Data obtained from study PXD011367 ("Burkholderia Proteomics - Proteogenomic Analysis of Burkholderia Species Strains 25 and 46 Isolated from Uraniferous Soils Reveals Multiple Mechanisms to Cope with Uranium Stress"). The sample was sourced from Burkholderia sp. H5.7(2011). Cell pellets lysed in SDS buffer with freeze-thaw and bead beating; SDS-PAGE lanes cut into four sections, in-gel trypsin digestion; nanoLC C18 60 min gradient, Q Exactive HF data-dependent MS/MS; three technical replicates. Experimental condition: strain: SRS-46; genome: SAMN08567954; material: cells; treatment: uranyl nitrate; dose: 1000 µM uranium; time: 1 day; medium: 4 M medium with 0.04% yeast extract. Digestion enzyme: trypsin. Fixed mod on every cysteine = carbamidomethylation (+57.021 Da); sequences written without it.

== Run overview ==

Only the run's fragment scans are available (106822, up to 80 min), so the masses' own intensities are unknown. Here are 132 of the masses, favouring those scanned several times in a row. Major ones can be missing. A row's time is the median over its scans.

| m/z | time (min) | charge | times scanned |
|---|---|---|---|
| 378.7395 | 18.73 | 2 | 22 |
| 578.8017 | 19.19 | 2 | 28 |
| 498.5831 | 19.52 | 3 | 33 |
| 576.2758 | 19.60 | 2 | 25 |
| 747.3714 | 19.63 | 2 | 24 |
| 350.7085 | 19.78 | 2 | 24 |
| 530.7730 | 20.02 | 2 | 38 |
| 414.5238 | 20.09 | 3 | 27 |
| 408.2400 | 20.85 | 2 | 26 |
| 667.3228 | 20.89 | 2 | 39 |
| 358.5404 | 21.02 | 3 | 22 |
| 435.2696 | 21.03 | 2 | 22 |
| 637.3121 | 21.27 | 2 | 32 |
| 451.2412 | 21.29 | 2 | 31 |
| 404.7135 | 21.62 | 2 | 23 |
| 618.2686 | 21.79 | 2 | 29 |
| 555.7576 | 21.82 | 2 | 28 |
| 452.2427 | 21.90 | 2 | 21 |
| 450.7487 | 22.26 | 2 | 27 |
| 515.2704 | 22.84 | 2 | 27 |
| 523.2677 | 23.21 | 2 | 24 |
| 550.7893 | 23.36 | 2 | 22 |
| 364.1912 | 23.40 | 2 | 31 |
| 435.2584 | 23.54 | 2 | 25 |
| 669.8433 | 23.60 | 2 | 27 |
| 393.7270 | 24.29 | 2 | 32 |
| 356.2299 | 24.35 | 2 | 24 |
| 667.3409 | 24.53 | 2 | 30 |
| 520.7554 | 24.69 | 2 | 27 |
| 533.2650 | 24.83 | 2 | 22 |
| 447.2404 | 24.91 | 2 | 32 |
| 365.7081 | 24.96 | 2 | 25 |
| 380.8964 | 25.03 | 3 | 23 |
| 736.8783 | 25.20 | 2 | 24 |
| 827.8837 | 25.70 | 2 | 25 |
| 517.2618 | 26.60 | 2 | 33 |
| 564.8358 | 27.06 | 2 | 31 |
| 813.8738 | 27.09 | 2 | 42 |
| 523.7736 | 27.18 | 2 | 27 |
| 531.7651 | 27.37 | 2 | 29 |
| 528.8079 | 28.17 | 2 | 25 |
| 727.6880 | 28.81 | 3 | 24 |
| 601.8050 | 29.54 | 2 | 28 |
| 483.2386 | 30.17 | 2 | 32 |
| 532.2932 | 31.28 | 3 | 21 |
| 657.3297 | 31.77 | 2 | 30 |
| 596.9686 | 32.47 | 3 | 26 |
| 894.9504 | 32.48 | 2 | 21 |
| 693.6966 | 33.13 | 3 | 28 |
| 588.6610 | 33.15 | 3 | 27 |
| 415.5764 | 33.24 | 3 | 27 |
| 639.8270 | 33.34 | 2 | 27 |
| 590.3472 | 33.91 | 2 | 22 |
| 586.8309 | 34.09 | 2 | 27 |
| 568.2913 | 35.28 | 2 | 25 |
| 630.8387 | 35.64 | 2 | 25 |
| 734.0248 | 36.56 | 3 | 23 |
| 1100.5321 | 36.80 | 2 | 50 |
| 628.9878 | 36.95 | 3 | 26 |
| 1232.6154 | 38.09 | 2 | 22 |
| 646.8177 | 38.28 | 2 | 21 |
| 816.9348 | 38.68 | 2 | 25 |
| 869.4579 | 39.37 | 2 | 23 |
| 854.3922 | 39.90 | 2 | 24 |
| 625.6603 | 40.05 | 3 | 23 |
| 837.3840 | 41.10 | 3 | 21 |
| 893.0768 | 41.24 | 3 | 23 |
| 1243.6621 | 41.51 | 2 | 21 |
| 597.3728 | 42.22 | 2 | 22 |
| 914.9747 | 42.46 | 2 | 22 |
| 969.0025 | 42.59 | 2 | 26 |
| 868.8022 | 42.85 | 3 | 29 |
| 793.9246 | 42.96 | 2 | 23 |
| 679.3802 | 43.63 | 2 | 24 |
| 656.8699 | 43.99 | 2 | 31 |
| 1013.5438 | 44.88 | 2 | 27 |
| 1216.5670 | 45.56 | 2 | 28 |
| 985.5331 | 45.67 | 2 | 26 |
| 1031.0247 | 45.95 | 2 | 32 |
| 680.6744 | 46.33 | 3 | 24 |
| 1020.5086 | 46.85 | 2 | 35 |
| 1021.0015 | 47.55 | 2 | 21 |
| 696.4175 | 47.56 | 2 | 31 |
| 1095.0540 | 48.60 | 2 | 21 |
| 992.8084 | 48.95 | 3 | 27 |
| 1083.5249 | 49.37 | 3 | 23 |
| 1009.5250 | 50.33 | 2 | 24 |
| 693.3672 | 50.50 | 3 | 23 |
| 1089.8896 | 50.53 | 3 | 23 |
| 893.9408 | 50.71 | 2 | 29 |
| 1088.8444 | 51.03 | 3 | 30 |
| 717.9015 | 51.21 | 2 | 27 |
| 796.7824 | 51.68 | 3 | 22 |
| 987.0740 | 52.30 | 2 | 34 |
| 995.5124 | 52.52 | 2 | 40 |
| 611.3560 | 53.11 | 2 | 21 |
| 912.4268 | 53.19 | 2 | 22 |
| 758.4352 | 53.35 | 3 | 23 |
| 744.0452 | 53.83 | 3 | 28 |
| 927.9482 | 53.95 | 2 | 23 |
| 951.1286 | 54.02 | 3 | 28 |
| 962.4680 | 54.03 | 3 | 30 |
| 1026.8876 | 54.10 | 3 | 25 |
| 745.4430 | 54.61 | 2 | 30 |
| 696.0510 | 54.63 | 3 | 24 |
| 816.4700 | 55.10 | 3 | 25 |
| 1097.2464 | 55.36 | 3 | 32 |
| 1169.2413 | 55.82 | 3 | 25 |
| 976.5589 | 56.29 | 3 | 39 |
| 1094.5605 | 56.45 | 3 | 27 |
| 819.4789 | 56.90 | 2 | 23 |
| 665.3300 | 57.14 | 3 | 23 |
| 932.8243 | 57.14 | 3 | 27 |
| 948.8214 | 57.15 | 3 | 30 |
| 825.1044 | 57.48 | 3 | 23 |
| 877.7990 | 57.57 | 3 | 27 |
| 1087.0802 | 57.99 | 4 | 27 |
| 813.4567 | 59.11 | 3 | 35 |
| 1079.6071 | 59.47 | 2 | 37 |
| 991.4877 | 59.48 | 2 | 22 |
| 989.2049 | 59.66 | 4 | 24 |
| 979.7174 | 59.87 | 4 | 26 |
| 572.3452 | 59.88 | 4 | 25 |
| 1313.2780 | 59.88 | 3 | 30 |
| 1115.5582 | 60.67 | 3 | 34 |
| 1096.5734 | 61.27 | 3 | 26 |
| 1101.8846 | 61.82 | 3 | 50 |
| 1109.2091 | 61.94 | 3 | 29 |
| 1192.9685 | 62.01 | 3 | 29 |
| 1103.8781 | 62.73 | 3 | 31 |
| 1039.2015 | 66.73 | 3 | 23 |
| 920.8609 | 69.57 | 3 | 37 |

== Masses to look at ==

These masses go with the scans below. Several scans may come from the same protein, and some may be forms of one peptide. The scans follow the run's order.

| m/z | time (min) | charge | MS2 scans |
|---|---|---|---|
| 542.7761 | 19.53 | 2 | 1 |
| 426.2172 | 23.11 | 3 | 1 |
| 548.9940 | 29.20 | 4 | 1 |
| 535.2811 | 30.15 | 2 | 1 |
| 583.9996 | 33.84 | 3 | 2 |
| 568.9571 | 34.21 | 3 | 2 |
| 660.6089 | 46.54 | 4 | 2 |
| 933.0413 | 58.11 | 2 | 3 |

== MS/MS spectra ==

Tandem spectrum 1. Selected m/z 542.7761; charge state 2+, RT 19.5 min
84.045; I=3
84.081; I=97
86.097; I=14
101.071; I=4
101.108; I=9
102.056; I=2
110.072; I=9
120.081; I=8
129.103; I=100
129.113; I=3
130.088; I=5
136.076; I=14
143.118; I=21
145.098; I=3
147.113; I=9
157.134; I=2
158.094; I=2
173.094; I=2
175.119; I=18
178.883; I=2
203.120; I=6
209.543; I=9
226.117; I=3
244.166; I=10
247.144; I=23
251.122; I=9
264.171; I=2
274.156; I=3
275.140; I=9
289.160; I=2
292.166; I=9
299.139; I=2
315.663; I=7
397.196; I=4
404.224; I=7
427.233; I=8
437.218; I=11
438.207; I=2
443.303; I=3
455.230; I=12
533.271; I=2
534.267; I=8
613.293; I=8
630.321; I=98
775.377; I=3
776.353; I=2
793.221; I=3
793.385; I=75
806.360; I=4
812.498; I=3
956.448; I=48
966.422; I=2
Peak annotations: 175.119 [y1+], 404.224 [y3+], 533.271 [y4+], 630.321 [y5+], 315.663 [y5++], 793.385 [y6+], 397.196 [y6++], 956.448 [y7+], 292.166 [b2+], 455.230 [b3+], 158.094 [y1-NH3+], 613.293 [y5-NH3+], 775.377 [y6-H2O+], 776.353 [y6-NH3+], 274.156 [b2-H2O+], 275.140 [b2-NH3+], 437.218 [b3-H2O+], 438.207 [b3-NH3+], 101.108 [a1+], 264.171 [a2+], 427.233 [a3+], 534.267 [precursor-NH3++], 84.045 [imm E-H2O], 84.081 [imm K-NH3], 101.071 [imm Q], 102.056 [imm E], 129.113 [imm R], 136.076 [imm Y]
Top candidate: KYYPETQR (confident)
Source protein: Response regulator transcription factor (E3D37_01390, A0AAX2S0X6, Burkholderia cepacia)

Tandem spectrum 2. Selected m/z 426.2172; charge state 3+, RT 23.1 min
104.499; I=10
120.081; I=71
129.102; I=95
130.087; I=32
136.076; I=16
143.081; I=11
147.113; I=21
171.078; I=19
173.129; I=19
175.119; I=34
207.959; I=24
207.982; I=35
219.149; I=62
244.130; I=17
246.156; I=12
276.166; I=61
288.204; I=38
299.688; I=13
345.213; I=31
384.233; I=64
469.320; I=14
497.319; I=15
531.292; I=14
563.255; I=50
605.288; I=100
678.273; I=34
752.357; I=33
Peak annotations: -
Top candidate: not identified

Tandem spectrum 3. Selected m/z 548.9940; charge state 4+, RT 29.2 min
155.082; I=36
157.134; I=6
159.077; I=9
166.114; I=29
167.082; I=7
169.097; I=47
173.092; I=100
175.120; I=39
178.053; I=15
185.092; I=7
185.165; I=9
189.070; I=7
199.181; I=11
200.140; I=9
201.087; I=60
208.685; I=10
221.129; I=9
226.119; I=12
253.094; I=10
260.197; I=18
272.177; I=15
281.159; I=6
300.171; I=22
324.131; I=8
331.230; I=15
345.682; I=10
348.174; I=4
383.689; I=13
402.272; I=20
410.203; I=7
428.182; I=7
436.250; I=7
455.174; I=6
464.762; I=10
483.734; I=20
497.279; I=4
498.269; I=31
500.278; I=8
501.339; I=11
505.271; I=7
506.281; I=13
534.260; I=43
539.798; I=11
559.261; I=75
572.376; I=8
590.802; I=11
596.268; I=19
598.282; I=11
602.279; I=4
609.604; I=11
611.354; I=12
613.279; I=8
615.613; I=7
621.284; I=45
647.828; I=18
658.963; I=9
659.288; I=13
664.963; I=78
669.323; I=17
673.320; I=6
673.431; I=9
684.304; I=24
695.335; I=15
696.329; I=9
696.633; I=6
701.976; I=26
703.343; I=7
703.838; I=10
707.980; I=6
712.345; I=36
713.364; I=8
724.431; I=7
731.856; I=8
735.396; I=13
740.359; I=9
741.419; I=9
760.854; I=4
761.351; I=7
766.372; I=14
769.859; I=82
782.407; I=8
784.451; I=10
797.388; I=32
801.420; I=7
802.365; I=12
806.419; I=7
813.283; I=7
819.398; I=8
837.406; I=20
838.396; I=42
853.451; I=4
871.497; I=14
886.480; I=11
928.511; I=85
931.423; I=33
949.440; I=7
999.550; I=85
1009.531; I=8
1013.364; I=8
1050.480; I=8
Peak annotations: 175.120 [y1+], 166.114 [y2++], 281.159 [y4++], 345.682 [y5++], 819.398 [y6+], 410.203 [y6++], 483.734 [y7++], 534.260 [y8++], 590.802 [y9++], 647.828 [y10++], 712.345 [y11++], 769.859 [y12++], 838.396 [y13++], 559.261 [y13+++], 602.279 [y14+++], 931.423 [y15++], 621.284 [y15+++], 664.963 [y16+++], 707.980 [y17+++], 201.087 [b2+], 1013.364 [b9+], 802.365 [y6-NH3+], 949.440 [y7-NH3+], 1050.480 [y8-NH3+], 703.343 [y11-H2O++], 703.838 [y11-NH3++], 760.854 [y12-H2O++], 761.351 [y12-NH3++], 173.092 [a2+], 189.070 [int MG], 253.094 [int HD], 324.131 [int GEH], 455.174 [int MGEH]
Top candidate: AEMGEHDENITFEETERR (confident)
Source protein: Phosphoribosylaminoimidazole-succinocarboxamide synthase (purC, A0AA88Z7R6, Burkholderia cepacia)

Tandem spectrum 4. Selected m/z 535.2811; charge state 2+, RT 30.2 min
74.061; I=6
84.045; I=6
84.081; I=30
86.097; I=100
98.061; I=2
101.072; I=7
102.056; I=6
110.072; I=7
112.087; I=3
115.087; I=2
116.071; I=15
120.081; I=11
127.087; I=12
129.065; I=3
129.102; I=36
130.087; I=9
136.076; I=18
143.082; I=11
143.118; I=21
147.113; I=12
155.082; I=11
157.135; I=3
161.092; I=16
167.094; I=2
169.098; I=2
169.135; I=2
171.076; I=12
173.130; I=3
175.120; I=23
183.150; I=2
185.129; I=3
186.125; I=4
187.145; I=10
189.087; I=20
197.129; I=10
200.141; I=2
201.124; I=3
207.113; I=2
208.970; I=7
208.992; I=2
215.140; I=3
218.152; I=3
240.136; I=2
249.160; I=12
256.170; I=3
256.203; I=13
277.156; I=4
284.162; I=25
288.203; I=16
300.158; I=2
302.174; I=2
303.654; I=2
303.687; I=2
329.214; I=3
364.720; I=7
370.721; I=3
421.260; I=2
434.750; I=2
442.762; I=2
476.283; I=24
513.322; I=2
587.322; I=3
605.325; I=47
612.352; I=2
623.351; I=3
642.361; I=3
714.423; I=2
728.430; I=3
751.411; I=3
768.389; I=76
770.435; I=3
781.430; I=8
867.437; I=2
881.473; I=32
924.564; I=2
Peak annotations: 175.120 [y1+], 288.203 [y2+], 476.283 [y4+], 605.325 [y5+], 768.389 [y6+], 881.473 [y7+], 189.087 [b2+], 302.174 [b3+], 171.076 [b2-H2O+], 284.162 [b3-H2O+], 161.092 [a2+], 187.145 [int TL-CO], 197.129 [int TL-H2O], 215.140 [int TL], 249.160 [int LY-CO], 277.156 [int LY], 74.061 [imm T], 84.045 [imm E-H2O], 86.097 [imm L/I], 102.056 [imm E], 112.087 [imm R-NH3], 136.076 [imm Y]
Top candidate: STLYESTLR (confident)
Source protein: Phosphoribosylaminoimidazole-succinocarboxamide synthase (purC, A0AA88Z7R6, Burkholderia cepacia)

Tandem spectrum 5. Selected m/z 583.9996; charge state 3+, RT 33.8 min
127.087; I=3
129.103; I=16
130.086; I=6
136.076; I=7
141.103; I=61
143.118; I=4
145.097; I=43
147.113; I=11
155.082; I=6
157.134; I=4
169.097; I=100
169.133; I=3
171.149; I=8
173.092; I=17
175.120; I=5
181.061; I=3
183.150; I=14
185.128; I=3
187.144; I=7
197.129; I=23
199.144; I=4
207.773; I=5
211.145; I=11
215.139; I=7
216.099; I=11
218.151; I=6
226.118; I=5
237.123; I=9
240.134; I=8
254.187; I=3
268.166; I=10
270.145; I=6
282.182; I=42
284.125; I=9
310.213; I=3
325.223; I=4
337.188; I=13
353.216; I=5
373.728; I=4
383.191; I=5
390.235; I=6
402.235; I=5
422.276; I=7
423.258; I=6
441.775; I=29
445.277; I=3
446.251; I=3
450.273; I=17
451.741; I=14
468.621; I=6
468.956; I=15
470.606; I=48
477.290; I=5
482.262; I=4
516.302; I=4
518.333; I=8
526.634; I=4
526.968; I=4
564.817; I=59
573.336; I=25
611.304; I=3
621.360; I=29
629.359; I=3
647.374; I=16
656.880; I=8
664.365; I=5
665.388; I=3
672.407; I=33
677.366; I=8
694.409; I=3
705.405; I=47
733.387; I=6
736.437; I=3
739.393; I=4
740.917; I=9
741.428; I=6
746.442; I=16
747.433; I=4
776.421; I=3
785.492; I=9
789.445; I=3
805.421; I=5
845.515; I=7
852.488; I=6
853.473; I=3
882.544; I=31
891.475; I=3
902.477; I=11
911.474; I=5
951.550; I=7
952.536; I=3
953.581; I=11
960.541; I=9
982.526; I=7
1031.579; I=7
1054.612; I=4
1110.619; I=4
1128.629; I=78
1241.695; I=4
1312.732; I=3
Peak annotations: 147.113 [y1+], 218.151 [y2+], 145.097 [y3++], 390.235 [y4+], 518.333 [y5+], 647.374 [y6+], 746.442 [y7+], 373.728 [y7++], 845.515 [y8+], 423.258 [y8++], 960.541 [y9+], 1031.579 [y10+], 1128.629 [y11+], 564.817 [y11++], 621.360 [y12++], 656.880 [y13++], 705.405 [y14++], 740.917 [y15++], 789.445 [y16++], 526.634 [y16+++], 173.092 [b2+], 270.145 [b3+], 129.103 [y1-H2O+], 130.086 [y1-NH3+], 629.359 [y6-H2O+], 1110.619 [y11-H2O+], 155.082 [b2-H2O+], 240.134 [int APA], 282.182 [int PAL], 284.125 [int PAD], 337.188 [int APAP], 353.216 [int APAL], 383.191 [int PADV], 450.273 [int PAPAL], 482.262 [int PADVV], 611.304 [int PADVVE], 526.968 [y16+++ isotope]
Top candidate: TAPAPALPADVVEKTAAK (confident)
Source protein: Phosphoribosylaminoimidazole-succinocarboxamide synthase (purC, A0AA88Z7R6, Burkholderia cepacia)
Probably mixed in: LTAPIVGAGAVAK [z=2] - 215.139 [b2+], 445.277 [y5+], 573.336 [y7+], 672.407 [y8+], 785.492 [y9+], 882.544 [y10+], 953.581 [y11+]

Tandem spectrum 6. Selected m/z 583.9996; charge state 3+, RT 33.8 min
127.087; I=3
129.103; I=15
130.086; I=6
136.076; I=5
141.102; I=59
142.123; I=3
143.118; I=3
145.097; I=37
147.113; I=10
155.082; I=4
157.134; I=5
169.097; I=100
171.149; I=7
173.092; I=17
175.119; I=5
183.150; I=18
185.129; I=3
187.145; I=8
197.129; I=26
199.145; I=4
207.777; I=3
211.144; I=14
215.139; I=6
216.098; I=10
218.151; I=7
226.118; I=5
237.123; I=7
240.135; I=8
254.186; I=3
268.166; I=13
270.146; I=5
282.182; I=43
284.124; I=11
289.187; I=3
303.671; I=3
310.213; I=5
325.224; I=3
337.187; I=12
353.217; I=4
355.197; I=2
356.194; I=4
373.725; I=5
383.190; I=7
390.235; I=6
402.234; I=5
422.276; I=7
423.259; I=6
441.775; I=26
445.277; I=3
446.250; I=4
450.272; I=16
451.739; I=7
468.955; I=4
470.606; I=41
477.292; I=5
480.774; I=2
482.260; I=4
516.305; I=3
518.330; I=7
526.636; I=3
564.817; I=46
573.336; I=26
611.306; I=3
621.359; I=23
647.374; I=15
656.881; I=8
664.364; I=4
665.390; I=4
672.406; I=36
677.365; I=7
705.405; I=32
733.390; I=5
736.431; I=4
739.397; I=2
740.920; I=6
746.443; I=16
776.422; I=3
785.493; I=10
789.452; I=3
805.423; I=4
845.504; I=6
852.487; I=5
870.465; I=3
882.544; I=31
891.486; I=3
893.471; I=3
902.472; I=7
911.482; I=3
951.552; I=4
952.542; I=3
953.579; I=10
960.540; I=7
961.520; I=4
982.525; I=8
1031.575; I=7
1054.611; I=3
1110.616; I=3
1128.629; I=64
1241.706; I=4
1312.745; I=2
Same precursor as scan 5 and at about the same time. The peaks in common include scan 5's y11+, y11++, y12++, y13++, y14++, y15++, y16++ and y16+++.
Peak annotations: 147.113 [y1+], 218.151 [y2+], 289.187 [y3+], 145.097 [y3++], 390.235 [y4+], 518.330 [y5+], 647.374 [y6+], 746.443 [y7+], 373.725 [y7++], 845.504 [y8+], 423.259 [y8++], 960.540 [y9+], 480.774 [y9++], 1031.575 [y10+], 1128.629 [y11+], 564.817 [y11++], 1241.706 [y12+], 621.359 [y12++], 1312.745 [y13+], 656.881 [y13++], 705.405 [y14++], 740.920 [y15++], 789.452 [y16++], 526.636 [y16+++], 173.092 [b2+], 270.146 [b3+], 129.103 [y1-H2O+], 130.086 [y1-NH3+], 1110.616 [y11-H2O+], 155.082 [b2-H2O+], 240.135 [int APA], 282.182 [int PAL], 284.124 [int PAD], 337.187 [int APAP], 353.217 [int APAL], 383.190 [int PADV], 450.272 [int PAPAL], 482.260 [int PADVV], 611.306 [int PADVVE]
Top candidate: TAPAPALPADVVEKTAAK (confident)
Source protein: Phosphoribosylaminoimidazole-succinocarboxamide synthase (purC, A0AA88Z7R6, Burkholderia cepacia)
Probably mixed in: LTAPIVGAGAVAK [z=2] - 215.139 [b2+], 445.277 [y5+], 573.336 [y7+], 672.406 [y8+], 785.493 [y9+], 882.544 [y10+], 953.579 [y11+]

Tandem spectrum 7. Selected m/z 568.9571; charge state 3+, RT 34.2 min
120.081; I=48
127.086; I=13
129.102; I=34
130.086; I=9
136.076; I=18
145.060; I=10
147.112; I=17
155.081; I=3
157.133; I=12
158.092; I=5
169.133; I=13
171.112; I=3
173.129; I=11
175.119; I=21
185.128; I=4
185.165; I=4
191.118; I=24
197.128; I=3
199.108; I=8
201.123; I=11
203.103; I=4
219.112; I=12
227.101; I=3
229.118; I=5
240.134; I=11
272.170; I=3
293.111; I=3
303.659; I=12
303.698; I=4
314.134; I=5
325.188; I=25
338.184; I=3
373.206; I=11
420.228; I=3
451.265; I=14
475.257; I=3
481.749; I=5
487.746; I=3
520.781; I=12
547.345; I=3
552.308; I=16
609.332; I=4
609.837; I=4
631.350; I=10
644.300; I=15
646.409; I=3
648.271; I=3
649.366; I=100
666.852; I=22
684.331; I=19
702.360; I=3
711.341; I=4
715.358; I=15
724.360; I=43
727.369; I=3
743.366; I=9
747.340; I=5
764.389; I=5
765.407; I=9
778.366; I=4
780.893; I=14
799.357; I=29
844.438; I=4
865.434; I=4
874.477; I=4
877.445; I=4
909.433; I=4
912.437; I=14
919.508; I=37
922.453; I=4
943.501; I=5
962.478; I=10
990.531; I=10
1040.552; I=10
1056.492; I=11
Peak annotations: 175.119 [y1+], 338.184 [y2+], 451.265 [y3+], 552.308 [y4+], 649.366 [y5+], 325.188 [y5++], 764.389 [y6+], 865.434 [y7+], 962.478 [y8+], 481.749 [y8++], 609.332 [y10++], 666.852 [y11++], 724.360 [y12++], 780.893 [y13++], 145.060 [b2+], 644.300 [b6+], 743.366 [b7+], 1056.492 [b10+], 684.331 [b13++], 158.092 [y1-NH3+], 631.350 [y5-H2O+], 715.358 [y12-H2O++], 240.134 [b3-H2O+], 314.134 [b6-NH3++], 169.133 [int VP-CO], 171.112 [int PT-CO], 173.129 [int SI-CO], 197.128 [int VP], 199.108 [int PT], 201.123 [int SI], 229.118 [int ID], 475.257 [int PTIY], 136.076 [imm Y], 609.837 [y10++ isotope]
Top candidate: GSIDDRVPTDPTIYR (confident)
Source protein: Cyanate hydratase (cynS, A0A0J5WLJ7, Burkholderia cepacia)

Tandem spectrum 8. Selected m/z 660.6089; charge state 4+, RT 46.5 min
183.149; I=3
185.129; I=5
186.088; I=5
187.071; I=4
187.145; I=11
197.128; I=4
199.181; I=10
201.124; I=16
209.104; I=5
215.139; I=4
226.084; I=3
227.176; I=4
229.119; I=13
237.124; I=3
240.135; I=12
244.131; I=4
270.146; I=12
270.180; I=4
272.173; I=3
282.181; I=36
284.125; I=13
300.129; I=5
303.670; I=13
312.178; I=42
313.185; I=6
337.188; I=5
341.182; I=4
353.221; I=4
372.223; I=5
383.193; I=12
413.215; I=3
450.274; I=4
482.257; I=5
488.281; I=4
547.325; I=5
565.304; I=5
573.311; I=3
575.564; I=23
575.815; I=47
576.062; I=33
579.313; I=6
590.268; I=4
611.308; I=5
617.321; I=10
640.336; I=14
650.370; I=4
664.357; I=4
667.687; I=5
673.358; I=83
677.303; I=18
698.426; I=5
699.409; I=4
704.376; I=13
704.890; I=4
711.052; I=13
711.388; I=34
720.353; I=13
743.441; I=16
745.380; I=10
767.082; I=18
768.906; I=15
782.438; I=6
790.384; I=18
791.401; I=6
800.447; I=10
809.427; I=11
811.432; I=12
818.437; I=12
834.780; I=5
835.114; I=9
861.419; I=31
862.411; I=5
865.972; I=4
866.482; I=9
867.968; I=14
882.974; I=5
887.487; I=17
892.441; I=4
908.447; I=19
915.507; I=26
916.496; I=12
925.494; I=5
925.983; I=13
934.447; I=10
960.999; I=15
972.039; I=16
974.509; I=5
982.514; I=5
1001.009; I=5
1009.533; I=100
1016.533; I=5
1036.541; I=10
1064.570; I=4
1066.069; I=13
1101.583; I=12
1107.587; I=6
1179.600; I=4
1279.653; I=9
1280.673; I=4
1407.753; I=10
Against scan 5, the neutral mass is about 889.43 Da heavier. The peaks in common include that scan's b3+. Moved by the same mass, divided by the ion's charge: scan 5's y1+ to 1036.541 (y8+ here), y2+ to 1107.587 (y9+ here), y4+ to 1279.653 (y11+ here), y5+ to 1407.753 (y12+ here), y7++ to 818.437 (y14++ here).
Peak annotations: 488.281 [y4+], 617.321 [y5+], 745.380 [y6+], 908.447 [y7+], 1036.541 [y8+], 1107.587 [y9+], 1279.653 [y11+], 640.336 [y11++], 1407.753 [y12+], 704.376 [y12++], 768.906 [y13++], 818.437 [y14++], 867.968 [y15++], 925.494 [y16++], 960.999 [y17++], 1009.533 [y18++], 673.358 [y18+++], 1066.069 [y19++], 711.052 [y19+++], 1101.583 [y20++], 767.082 [y21+++], 270.146 [b3+], 341.182 [b4+], 866.482 [b18++], 809.427 [y14-H2O++], 916.496 [y16-H2O++], 1001.009 [y18-NH3++], 313.185 [a4+], 240.135 [int APA], 244.131 [int TAA], 282.181 [int PAL], 284.125 [int PAD], 337.188 [int APAP], 372.223 [int KTAA], 383.193 [int PADV], 450.274 [int PAPAL], 482.257 [int PADVV], 547.325 [int PAPALP]
Top candidate: TAPAPALPADVVEKTAAKYQEALER (confident)
Source protein: Phosphoribosylaminoimidazole-succinocarboxamide synthase (purC, A0AA88Z7R6, Burkholderia cepacia)

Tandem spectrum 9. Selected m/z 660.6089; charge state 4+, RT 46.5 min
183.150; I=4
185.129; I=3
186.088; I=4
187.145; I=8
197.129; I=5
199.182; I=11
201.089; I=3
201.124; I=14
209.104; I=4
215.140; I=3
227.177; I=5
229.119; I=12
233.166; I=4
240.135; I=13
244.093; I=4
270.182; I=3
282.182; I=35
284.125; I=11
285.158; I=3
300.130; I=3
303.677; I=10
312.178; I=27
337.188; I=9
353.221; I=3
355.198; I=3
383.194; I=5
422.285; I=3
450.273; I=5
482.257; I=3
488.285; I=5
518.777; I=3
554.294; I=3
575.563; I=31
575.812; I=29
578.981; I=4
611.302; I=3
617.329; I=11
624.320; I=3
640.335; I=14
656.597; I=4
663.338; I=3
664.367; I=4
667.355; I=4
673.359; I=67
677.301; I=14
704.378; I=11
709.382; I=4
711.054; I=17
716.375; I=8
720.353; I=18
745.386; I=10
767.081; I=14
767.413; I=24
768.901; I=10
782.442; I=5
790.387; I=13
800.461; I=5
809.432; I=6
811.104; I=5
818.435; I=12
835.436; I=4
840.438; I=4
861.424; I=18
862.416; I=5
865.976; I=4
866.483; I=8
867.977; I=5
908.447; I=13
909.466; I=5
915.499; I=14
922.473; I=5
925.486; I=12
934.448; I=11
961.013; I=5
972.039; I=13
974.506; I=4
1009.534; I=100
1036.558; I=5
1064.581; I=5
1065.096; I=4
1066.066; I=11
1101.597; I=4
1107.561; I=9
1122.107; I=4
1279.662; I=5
Same precursor as scan 8 and at about the same time. The peaks in common include that scan's y16++, y17++, y18++, y18+++, y19++, y19+++, y20++ and y21+++.
Peak annotations: 488.285 [y4+], 617.329 [y5+], 745.386 [y6+], 908.447 [y7+], 1036.558 [y8+], 518.777 [y8++], 1107.561 [y9+], 554.294 [y9++], 1279.662 [y11+], 640.335 [y11++], 704.378 [y12++], 768.901 [y13++], 818.435 [y14++], 867.977 [y15++], 578.981 [y15+++], 925.486 [y16++], 961.013 [y17++], 1009.534 [y18++], 673.359 [y18+++], 1066.066 [y19++], 711.054 [y19+++], 1101.597 [y20++], 767.081 [y21+++], 866.483 [b18++], 809.432 [y14-H2O++], 185.129 [int AL], 201.089 [int EA], 201.124 [int VE-CO], 229.119 [int VE], 240.135 [int APA], 282.182 [int PAL], 284.125 [int PAD], 337.188 [int APAP], 353.221 [int APAL], 383.194 [int PADV], 450.273 [int PAPAL], 611.302 [int PADVVE], 767.413 [y21+++ isotope]
Top candidate: TAPAPALPADVVEKTAAKYQEALER (confident)
Source protein: Phosphoribosylaminoimidazole-succinocarboxamide synthase (purC, A0AA88Z7R6, Burkholderia cepacia)

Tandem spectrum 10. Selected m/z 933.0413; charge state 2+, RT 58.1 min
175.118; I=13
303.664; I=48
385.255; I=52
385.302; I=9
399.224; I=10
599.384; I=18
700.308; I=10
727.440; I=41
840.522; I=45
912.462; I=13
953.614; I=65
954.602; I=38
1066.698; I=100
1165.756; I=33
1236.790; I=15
Peak annotations: 175.118 [y1+], 385.255 [y3+], 599.384 [y5+], 727.440 [y6+], 840.522 [y7+], 953.614 [y8+], 1066.698 [y9+], 1165.756 [y10+], 1236.790 [y11+], 399.224 [b4+], 700.308 [b7+], 912.462 [b9+]
Top candidate: LGLDDDAVLLLQTIPLR (confident)
Source protein: Cyanate hydratase (cynS, A0A0J5WLJ7, Burkholderia cepacia)

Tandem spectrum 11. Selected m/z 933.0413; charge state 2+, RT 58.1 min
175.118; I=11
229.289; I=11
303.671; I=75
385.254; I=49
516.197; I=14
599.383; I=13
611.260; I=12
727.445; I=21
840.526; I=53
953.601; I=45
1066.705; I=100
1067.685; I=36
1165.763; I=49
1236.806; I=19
Same precursor as scan 10 and at about the same time. Recurring here: scan 10's y3+, y5+, y6+, y7+, y8+, y9+, y10+ and y11+.
Peak annotations: 175.118 [y1+], 385.254 [y3+], 599.383 [y5+], 727.445 [y6+], 840.526 [y7+], 953.601 [y8+], 1066.705 [y9+], 1165.763 [y10+], 1236.806 [y11+], 611.260 [b6-H2O+]
Top candidate: LGLDDDAVLLLQTIPLR (confident)
Source protein: Cyanate hydratase (cynS, A0A0J5WLJ7, Burkholderia cepacia)

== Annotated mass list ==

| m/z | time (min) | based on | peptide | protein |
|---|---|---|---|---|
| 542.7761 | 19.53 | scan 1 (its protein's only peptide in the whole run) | KYYPETQR | Response regulator transcription factor (A0AAX2S0X6) (rests on one peptide) |
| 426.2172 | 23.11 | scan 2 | unlabelled | - |
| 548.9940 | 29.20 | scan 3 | AEMGEHDENITFEETERR | purC |
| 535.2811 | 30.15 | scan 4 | STLYESTLR | purC |
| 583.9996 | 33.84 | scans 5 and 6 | TAPAPALPADVVEKTAAK | purC |
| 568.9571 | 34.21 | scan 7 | GSIDDRVPTDPTIYR | cynS |
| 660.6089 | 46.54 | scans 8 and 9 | TAPAPALPADVVEKTAAKYQEALER | purC |
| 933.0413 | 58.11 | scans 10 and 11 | LGLDDDAVLLLQTIPLR | cynS |

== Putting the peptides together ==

- Scans 3, 4, 5, 6, 8 and 9: 4 peptides of Phosphoribosylaminoimidazole-succinocarboxamide synthase (purC, A0AA88Z7R6, Burkholderia cepacia). These scans cover residues 2-10, 156-173 and 265-289 of its 296 residues.
- Scans 7, 10 and 11: 2 peptides of Cyanate hydratase (cynS, A0A0J5WLJ7, Burkholderia cepacia). These scans cover residues 65-96 of its 156 residues.